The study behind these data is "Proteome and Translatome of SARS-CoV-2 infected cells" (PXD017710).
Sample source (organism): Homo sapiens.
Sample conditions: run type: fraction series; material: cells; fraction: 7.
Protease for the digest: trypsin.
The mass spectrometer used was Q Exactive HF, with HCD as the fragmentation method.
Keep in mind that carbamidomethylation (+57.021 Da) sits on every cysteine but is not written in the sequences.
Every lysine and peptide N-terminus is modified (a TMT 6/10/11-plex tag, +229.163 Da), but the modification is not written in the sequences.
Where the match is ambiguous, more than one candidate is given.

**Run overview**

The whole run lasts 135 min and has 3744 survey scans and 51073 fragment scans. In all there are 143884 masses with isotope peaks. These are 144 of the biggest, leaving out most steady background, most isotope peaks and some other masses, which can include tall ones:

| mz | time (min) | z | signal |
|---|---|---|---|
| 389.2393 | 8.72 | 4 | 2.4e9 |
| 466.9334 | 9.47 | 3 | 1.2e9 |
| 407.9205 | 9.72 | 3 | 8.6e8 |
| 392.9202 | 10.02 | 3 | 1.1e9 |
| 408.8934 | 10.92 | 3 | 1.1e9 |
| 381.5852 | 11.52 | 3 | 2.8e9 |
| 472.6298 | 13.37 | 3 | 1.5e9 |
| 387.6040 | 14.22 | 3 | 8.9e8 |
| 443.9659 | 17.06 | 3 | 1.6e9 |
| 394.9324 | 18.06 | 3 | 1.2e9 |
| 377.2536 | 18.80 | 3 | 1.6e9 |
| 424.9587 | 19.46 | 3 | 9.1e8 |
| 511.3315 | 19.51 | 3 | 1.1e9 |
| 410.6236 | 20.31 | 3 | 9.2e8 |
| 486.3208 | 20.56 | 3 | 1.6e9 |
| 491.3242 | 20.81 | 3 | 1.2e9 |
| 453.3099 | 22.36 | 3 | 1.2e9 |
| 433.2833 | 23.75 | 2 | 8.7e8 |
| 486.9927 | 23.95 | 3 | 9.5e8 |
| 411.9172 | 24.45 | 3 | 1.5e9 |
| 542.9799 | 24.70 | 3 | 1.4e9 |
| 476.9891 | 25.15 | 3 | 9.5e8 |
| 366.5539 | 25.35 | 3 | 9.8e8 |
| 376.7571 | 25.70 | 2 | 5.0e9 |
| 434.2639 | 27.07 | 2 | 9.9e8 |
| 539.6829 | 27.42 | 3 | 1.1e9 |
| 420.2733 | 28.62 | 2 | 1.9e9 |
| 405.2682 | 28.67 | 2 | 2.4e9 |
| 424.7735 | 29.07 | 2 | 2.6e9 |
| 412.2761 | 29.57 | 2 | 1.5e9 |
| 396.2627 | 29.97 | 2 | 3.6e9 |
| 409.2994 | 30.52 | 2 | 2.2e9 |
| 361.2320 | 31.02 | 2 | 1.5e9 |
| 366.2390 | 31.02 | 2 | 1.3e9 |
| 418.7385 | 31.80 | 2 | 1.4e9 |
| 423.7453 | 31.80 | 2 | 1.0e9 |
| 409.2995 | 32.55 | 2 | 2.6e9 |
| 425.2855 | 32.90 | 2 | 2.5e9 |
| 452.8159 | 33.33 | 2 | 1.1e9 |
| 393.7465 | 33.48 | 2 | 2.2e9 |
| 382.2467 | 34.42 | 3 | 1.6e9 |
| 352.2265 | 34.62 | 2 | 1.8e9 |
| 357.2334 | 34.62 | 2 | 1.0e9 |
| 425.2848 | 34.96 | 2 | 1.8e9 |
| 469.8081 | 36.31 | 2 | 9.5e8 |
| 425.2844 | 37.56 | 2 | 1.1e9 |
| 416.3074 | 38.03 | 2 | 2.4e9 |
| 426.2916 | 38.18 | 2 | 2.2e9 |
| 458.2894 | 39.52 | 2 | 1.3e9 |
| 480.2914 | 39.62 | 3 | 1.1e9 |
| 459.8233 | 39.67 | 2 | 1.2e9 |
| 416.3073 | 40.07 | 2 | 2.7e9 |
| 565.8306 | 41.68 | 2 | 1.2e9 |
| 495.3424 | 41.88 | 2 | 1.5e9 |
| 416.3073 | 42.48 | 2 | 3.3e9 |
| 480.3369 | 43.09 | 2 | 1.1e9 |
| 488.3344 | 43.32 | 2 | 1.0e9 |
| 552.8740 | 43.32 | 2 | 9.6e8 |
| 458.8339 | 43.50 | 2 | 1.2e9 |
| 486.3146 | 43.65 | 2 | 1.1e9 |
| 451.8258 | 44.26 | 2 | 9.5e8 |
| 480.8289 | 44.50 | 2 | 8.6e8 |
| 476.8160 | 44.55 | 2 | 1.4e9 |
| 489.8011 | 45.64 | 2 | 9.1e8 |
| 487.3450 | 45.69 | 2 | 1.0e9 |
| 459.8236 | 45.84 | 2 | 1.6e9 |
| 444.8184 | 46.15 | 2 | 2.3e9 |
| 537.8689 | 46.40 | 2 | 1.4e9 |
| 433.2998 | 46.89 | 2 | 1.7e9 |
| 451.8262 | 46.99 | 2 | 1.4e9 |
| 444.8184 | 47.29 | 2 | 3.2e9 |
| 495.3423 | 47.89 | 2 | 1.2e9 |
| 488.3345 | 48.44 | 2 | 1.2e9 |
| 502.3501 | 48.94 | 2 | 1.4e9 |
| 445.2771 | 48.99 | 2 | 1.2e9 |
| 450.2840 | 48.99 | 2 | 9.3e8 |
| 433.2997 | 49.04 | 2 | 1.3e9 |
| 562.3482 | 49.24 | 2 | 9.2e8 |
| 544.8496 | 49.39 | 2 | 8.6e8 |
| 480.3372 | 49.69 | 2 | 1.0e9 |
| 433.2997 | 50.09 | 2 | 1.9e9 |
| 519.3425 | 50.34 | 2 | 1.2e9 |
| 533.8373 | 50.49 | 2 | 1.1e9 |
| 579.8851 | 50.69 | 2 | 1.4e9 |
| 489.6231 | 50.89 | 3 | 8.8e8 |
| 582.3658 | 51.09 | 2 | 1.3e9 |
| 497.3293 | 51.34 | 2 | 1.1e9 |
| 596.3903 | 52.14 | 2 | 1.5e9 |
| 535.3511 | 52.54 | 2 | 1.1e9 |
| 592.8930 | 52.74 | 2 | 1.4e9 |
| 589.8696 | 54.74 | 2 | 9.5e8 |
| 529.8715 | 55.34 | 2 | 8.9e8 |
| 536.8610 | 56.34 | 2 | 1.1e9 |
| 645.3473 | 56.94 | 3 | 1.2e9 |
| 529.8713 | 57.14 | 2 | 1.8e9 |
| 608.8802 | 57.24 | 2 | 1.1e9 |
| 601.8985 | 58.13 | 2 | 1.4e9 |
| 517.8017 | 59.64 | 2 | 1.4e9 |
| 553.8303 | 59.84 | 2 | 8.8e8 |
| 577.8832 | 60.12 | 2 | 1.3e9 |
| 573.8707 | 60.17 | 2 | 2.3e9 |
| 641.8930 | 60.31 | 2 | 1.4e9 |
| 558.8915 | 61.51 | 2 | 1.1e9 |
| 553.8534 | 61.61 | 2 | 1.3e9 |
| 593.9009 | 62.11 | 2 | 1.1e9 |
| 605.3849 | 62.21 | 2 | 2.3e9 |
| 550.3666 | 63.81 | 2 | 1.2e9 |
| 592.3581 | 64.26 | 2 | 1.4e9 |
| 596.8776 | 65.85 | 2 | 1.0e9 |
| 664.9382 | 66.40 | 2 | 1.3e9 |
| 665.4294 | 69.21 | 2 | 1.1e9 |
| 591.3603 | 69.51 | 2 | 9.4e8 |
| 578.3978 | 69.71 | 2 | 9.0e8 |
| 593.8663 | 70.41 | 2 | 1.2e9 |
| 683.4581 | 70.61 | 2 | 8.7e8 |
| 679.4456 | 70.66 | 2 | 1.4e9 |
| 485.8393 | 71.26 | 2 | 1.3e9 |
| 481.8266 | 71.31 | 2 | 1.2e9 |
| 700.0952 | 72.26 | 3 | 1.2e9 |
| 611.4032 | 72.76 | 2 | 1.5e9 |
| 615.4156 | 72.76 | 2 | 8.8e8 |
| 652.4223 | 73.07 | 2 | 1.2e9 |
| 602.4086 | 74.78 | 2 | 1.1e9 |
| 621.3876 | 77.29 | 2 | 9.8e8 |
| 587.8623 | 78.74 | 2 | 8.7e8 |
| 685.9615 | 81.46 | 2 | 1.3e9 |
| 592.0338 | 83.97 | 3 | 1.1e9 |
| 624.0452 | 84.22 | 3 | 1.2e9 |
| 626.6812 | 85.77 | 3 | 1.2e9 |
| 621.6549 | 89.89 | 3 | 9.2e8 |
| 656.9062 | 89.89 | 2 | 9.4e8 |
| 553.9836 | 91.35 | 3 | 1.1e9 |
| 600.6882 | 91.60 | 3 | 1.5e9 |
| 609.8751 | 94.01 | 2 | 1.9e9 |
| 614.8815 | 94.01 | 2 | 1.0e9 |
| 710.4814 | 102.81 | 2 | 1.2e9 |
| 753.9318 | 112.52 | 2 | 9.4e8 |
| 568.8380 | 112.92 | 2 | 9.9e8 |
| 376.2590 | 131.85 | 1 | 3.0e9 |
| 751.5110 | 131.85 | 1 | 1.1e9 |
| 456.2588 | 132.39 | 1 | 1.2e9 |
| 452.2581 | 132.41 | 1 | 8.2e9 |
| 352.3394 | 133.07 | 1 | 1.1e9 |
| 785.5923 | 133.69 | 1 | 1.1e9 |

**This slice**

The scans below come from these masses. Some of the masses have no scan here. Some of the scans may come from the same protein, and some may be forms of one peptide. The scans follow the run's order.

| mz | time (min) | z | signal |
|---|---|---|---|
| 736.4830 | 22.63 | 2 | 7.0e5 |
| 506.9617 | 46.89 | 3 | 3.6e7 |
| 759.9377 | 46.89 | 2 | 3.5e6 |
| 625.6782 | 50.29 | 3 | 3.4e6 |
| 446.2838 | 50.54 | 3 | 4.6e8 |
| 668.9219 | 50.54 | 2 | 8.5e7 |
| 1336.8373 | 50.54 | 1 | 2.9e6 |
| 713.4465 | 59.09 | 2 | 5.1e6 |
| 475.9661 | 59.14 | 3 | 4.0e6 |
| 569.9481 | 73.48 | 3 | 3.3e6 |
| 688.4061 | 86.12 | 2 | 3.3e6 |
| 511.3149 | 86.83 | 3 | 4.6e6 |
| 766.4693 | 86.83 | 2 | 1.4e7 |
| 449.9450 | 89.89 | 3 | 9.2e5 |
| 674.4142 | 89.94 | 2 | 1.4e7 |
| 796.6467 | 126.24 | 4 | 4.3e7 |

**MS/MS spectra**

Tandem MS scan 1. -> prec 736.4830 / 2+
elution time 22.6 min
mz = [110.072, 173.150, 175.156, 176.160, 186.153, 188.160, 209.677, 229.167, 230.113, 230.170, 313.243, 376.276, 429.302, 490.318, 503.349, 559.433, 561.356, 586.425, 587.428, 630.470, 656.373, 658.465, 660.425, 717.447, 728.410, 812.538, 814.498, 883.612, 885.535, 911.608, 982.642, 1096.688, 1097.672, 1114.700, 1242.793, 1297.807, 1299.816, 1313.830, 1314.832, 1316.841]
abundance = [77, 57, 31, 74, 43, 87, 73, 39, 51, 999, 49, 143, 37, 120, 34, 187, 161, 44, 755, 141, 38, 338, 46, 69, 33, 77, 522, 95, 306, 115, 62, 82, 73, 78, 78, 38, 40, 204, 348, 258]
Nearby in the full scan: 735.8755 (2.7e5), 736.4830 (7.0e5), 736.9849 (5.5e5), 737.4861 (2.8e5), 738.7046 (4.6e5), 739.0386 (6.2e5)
Match: KAPGVANK
Match probability: 0.99
Source protein: Coxsackievirus and adenovirus receptor (CXADR, P78310)
Ions assigned: 230.170 intact tag, 376.276 y1, 490.318 y2, 559.433 a1, 561.356 y3, 587.428 b1, 630.470 a2, 658.465 b2, 660.425 y4, 717.447 y5, 812.538 b4, 814.498 y6, 883.612 a5, 885.535 y7, 911.608 b5, 982.642 b6, 1096.688 b7

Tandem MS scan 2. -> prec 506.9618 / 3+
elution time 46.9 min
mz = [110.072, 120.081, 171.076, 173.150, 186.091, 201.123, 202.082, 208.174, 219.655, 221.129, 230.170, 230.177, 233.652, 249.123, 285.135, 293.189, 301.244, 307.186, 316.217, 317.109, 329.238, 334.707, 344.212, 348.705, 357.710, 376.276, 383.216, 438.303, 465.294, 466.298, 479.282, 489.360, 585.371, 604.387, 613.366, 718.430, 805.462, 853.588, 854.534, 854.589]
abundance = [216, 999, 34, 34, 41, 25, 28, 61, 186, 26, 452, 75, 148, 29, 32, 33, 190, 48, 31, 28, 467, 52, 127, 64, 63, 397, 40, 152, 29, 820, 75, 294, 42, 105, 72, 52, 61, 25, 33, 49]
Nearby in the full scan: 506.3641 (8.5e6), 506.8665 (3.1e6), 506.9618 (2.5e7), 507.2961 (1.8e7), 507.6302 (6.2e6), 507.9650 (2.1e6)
Match: VHFTSNDLK
Match probability: 0.99
Source protein: Coxsackievirus and adenovirus receptor (CXADR, P78310)
Ions assigned: 110.072 immonium H, 120.081 immonium F, 202.082 internal SN, 221.129 internal FT-CO, 230.170 intact tag, 233.652 b2^2+, 249.123 internal FT, 285.135 internal HF, 301.244 a1, 307.186 b3^2+, 317.109 internal SND, 329.238 b1, 348.705 b4-H2O^2+, 357.710 b4^2+, 376.276 y1, 438.303 a2, 466.298 b2, 489.360 y2, 585.371 a3, 604.387 y3, 613.366 b3, 718.430 y4, 805.462 y5

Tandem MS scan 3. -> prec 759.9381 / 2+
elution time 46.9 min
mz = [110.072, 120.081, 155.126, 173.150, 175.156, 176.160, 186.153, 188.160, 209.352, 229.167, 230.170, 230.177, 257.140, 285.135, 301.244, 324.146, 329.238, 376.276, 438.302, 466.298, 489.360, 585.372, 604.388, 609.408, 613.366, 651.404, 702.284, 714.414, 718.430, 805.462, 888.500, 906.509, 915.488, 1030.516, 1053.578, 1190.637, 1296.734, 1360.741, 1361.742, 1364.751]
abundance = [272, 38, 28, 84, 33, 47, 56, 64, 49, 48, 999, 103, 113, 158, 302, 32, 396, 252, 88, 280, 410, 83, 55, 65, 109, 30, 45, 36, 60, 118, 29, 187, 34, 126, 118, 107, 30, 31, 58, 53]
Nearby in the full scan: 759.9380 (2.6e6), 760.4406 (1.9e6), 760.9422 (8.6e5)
The same neutral mass as scan 2, in a different charge state and at about the same time. Shared peaks include that scan's b1, b2, b3, y1, y2, y3, y4 and y5.
Match: VHFTSNDLK
Match probability: 0.99
Source protein: Coxsackievirus and adenovirus receptor (CXADR, P78310)
Ions assigned: 110.072 immonium H, 120.081 immonium F, 230.170 intact tag, 257.140 internal HF-CO, 285.135 internal HF, 301.244 a1, 329.238 b1, 376.276 y1, 438.302 a2, 466.298 b2, 489.360 y2, 585.372 a3, 604.388 y3, 613.366 b3, 714.414 b4, 718.430 y4, 805.462 y5, 888.500 y6-H2O, 906.509 y6, 915.488 b6, 1030.516 b7, 1053.578 y7, 1190.637 y8

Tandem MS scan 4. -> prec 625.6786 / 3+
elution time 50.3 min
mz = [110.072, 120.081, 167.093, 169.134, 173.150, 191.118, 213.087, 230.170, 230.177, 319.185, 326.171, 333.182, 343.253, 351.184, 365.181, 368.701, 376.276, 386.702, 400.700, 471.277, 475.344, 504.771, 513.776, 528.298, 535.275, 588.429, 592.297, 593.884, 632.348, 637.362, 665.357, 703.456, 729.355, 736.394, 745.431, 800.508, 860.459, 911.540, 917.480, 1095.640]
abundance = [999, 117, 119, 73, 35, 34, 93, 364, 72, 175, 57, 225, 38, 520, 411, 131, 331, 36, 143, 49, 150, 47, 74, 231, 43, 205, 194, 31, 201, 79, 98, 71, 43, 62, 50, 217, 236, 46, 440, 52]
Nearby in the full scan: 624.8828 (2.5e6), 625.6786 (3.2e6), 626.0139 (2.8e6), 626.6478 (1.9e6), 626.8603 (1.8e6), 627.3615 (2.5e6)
Match: M(+15.99)ASGHAFQPDLVK
Match probability: 0.99
Source protein: Acetoacetyl-CoA synthetase (AACS, Q86V21)
Ions assigned: 110.072 immonium H, 120.081 immonium F, 213.087 internal PD, 230.170 intact tag, 326.171 internal PDL, 365.181 b5^2+, 376.276 y1, 400.700 b6^2+, 471.277 b3-CH4SO, 475.344 y2, 528.298 b4-CH4SO, 535.275 b3, 588.429 y3, 592.297 b4, 665.357 b5-CH4SO, 703.456 y4, 729.355 b5, 736.394 b6-CH4SO, 800.508 y5, 911.540 y6-NH3

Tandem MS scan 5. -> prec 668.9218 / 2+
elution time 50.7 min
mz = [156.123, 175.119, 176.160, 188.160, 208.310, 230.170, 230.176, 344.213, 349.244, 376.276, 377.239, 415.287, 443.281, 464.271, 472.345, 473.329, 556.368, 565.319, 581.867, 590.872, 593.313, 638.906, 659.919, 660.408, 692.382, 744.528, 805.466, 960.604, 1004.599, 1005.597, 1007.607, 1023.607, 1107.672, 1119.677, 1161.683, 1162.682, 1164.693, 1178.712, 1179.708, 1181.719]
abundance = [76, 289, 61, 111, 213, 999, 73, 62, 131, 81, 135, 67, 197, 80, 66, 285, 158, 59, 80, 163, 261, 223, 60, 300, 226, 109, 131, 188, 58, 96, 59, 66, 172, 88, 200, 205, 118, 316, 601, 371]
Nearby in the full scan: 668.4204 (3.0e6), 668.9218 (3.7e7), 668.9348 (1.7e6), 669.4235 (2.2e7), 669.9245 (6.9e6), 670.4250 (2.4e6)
Match: FSEVLKR
Match probability: 0.99
Source protein: Creatine kinase B-type (CKB, P12277)
Ions assigned: 175.119 y1, 230.170 intact tag, 349.244 a1, 377.239 b1, 464.271 b2, 565.319 a3, 581.867 b6^2+, 593.313 b3, 659.919 parent-H2O^2+, 660.408 parent-NH3^2+, 692.382 b4, 744.528 y4, 805.466 b5, 960.604 y6

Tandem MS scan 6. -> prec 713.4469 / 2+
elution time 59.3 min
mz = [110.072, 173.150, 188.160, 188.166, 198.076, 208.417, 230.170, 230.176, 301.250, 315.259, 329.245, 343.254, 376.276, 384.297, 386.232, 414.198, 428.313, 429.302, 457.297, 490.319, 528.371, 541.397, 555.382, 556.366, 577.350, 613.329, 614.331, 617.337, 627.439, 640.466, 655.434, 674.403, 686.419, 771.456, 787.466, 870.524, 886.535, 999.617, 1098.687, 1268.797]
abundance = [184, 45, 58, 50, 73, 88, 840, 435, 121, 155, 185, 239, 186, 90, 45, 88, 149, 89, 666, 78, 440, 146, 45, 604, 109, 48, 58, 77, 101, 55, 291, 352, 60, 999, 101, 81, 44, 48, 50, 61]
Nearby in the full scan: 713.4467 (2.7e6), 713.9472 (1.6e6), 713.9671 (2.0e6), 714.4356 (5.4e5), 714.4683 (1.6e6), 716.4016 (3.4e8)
Match: LNVVPPSNK
Match probability: 0.99
Source protein: Coxsackievirus and adenovirus receptor (CXADR, P78310)
Ions assigned: 230.170 intact tag, 315.259 a1, 343.254 b1, 376.276 y1, 386.232 y5^2+, 429.302 a2, 457.297 b2, 490.319 y2, 528.371 a3, 556.366 b3, 577.350 y3, 627.439 a4, 655.434 b4, 674.403 y4, 771.456 y5, 870.524 y6

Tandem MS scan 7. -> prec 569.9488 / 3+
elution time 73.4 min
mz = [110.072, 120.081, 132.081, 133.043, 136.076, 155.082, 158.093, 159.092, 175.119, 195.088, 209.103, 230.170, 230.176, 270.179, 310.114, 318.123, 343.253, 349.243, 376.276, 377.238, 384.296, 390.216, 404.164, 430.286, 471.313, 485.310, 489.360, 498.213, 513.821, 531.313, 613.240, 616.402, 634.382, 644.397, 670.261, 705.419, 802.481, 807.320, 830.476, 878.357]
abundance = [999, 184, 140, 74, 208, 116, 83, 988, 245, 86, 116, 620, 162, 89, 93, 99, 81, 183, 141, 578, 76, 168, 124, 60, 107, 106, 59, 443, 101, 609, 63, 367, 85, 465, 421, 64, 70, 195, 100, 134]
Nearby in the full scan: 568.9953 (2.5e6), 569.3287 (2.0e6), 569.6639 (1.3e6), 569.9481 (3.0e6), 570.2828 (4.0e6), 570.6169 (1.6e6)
Match: FPGIWAHGDYCR
Match probability: 0.99
Source protein: Acetoacetyl-CoA synthetase (AACS, Q86V21)
Ions assigned: 110.072 immonium H, 120.081 immonium F, 133.043 immonium C(cam), 136.076 immonium Y, 155.082 internal PG, 158.093 y1-NH3, 159.092 immonium W, 175.119 y1, 195.088 internal HG, 209.103 internal AH, 230.170 intact tag, 310.114 internal HGD, 318.123 y2-NH3, 349.243 a1, 377.238 b1, 404.164 y6^2+, 498.213 y3, 531.313 b3, 613.240 y4, 616.402 a4, 644.397 b4, 670.261 y5, 802.481 a5, 807.320 y6, 830.476 b5, 878.357 y7

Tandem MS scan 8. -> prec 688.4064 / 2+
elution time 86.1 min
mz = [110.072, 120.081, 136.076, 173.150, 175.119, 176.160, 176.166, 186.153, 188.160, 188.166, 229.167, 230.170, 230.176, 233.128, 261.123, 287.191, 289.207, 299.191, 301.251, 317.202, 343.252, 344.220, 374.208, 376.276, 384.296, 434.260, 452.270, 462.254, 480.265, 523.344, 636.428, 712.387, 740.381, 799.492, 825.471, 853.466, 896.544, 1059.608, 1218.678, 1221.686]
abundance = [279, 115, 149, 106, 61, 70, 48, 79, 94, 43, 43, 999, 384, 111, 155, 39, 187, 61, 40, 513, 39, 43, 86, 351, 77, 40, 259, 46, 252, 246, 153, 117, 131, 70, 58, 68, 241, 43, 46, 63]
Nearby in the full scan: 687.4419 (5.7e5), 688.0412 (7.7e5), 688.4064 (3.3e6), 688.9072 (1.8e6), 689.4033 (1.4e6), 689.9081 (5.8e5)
Match: SYPYLFK
Match probability: 0.99
Source protein: Serine/threonine-protein kinase SMG1 (SMG1, Q96Q15)
Ions assigned: 120.081 immonium F, 136.076 immonium Y, 230.170 intact tag, 233.128 internal YP-CO, 261.123 internal YP, 289.207 a1, 317.202 b1, 374.208 internal PYL, 376.276 y1, 452.270 a2, 462.254 b2-H2O, 480.265 b2, 523.344 y2, 636.428 y3, 712.387 a4, 740.381 b4, 799.492 y4, 825.471 a5, 853.466 b5, 896.544 y5, 1059.608 y6

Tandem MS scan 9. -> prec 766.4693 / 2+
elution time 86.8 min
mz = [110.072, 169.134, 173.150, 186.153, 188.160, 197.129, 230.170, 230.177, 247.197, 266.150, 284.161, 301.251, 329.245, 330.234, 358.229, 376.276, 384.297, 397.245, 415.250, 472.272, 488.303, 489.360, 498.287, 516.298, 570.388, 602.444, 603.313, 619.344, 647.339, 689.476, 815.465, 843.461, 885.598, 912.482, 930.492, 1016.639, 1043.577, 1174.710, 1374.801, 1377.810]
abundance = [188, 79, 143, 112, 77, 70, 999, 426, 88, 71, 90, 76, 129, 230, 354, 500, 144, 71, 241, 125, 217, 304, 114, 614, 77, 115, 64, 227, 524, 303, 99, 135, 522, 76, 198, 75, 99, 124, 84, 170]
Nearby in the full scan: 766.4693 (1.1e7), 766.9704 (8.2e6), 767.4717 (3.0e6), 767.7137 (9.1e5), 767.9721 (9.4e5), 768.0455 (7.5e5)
Match: QGTMPVSLLK
Match probability: 0.99
Source protein: Nucleoporin Nup43 (NUP43, Q8NFH3)
Ions assigned: 169.134 internal PV-CO, 197.129 internal PV, 230.170 intact tag, 266.150 internal PVS-H2O, 284.161 internal PVS, 330.234 a1, 358.229 b1, 376.276 y1, 397.245 internal PVSL, 415.250 b2, 488.303 a3, 489.360 y2, 498.287 b3-H2O, 516.298 b3, 602.444 y3, 619.344 a4, 647.339 b4, 689.476 y4, 815.465 a6, 843.461 b6, 885.598 y6, 912.482 b7-H2O, 930.492 b7, 1016.639 y7, 1043.577 b8, 1174.710 y9

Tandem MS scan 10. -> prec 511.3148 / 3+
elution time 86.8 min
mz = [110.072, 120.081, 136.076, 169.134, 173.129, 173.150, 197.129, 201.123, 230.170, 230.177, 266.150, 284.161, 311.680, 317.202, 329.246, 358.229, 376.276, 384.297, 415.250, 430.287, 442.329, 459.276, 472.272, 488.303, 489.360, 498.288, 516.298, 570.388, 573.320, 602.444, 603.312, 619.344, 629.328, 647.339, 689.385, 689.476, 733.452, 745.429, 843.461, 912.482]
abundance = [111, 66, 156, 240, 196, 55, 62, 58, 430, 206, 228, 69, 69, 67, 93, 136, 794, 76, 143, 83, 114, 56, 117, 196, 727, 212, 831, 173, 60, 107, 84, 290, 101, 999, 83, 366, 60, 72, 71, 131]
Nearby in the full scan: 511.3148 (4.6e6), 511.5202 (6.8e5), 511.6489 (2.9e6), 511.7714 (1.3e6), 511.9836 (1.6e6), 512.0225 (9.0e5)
The same neutral mass as scan 9, at another charge and at about the same time. The peaks in common include scan 9's b2, b3, b4, b6, y1, y2, y3 and y4.
Match: QGTMPVSLLK
Match probability: 0.99
Source protein: Nucleoporin Nup43 (NUP43, Q8NFH3)
Ions assigned: 169.134 internal PV-CO, 173.129 internal SL-CO, 197.129 internal PV, 201.123 internal SL, 230.170 intact tag, 266.150 internal PVS-H2O, 284.161 internal PVS, 358.229 b1, 376.276 y1, 415.250 b2, 488.303 a3, 489.360 y2, 498.288 b3-H2O, 516.298 b3, 602.444 y3, 619.344 a4, 629.328 b4-H2O, 647.339 b4, 689.476 y4, 843.461 b6, 912.482 b7-H2O

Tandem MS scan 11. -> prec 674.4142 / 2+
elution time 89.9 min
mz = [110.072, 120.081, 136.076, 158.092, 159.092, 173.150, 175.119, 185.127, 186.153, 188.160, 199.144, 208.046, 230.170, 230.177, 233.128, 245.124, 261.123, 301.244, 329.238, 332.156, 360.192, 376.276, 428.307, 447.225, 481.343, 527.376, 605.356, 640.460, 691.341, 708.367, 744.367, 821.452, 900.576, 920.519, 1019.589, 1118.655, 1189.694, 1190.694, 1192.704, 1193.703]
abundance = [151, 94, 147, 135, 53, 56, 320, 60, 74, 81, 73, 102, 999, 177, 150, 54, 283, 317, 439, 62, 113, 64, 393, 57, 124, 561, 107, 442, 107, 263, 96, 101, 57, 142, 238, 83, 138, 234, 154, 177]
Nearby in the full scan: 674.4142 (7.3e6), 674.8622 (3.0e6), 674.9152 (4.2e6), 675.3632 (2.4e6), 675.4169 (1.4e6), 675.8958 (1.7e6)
Match: VVVIPYVSSR
Match probability: 0.99
Source protein: Acetoacetyl-CoA synthetase (AACS, Q86V21)
Ions assigned: 136.076 immonium Y, 158.092 y1-NH3, 175.119 y1, 199.144 internal VV, 230.170 intact tag, 233.128 internal PY-CO, 245.124 y2-NH3, 261.123 internal PY, 301.244 a1, 329.238 b1, 332.156 y3-NH3, 360.192 internal PYV, 428.307 b2, 447.225 internal PYVS, 527.376 b3, 640.460 b4, 691.341 y6-NH3, 708.367 y6, 821.452 y7, 900.576 b6, 920.519 y8, 1019.589 y9

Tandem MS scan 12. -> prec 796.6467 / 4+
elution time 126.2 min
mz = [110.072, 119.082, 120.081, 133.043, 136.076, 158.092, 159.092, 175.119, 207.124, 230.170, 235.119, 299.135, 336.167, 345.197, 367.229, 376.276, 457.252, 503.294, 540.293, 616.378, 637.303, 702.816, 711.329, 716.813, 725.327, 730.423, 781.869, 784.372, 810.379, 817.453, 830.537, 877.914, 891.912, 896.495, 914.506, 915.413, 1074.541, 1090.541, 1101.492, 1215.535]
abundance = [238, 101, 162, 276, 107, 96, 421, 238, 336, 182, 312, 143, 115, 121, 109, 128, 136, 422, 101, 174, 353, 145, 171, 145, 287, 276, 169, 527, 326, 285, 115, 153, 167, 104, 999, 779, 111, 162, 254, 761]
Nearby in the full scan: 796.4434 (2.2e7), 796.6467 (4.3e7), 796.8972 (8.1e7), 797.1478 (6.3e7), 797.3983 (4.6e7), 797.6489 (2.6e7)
Match: DYEFMWNPHLGYILTCPSNLGTGLR
Match probability: 0.99
Source protein: Creatine kinase B-type (CKB, P12277)
Ions assigned: 110.072 immonium H, 120.081 immonium F, 133.043 immonium C(cam), 136.076 immonium Y, 158.092 y1-NH3, 159.092 immonium W, 175.119 y1, 207.124 internal PH-CO, 230.170 intact tag, 235.119 internal PH, 299.135 internal PSN, 345.197 b1, 503.294 y5, 616.378 y6, 637.303 b3, 716.813 b9-NH3^2+, 725.327 b9^2+, 730.423 y7, 781.869 b10^2+, 784.372 b4, 810.379 b11^2+, 817.453 y8, 891.912 b12^2+, 896.495 y9-H2O, 914.506 y9, 915.413 b5, 1074.541 y10, 1101.492 b6, 1215.535 b7

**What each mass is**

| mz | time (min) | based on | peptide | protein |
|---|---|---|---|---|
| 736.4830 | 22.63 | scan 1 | KAPGVANK | CXADR |
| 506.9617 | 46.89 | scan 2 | VHFTSNDLK | CXADR |
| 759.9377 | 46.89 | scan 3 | VHFTSNDLK | CXADR |
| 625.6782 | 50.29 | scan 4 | M(+15.99)ASGHAFQPDLVK | AACS |
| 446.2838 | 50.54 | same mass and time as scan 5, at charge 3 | FSEVLKR | CKB |
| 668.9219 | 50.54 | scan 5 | FSEVLKR | CKB |
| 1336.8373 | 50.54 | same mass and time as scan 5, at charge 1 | FSEVLKR | CKB |
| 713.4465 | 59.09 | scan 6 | LNVVPPSNK | CXADR |
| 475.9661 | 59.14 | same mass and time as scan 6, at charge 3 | LNVVPPSNK | CXADR |
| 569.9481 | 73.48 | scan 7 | FPGIWAHGDYCR | AACS |
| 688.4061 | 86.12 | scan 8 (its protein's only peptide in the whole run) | SYPYLFK | SMG1 (rests on one peptide) |
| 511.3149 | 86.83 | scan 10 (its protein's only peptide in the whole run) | QGTMPVSLLK | NUP43 (rests on one peptide) |
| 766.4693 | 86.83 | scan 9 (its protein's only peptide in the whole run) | QGTMPVSLLK | NUP43 (rests on one peptide) |
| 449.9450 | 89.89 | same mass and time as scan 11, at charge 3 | VVVIPYVSSR | AACS |
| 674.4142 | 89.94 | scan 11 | VVVIPYVSSR | AACS |
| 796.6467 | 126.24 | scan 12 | DYEFMWNPHLGYILTCPSNLGTGLR | CKB |

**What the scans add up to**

- Scans 1, 2, 3 and 6: 3 peptides of Coxsackievirus and adenovirus receptor (CXADR, P78310). These scans cover residues 91-99, 124-131 and 227-235 of its 365 residues.
- Scans 4, 7 and 11: 3 peptides of Acetoacetyl-CoA synthetase (AACS, Q86V21). These scans cover residues 236-245, 515-526 and 589-601 of its 672 residues.
- Scans 5 and 12: 2 peptides of Creatine kinase B-type (CKB, P12277). These scans cover residues 268-292 and 308-314 of its 381 residues.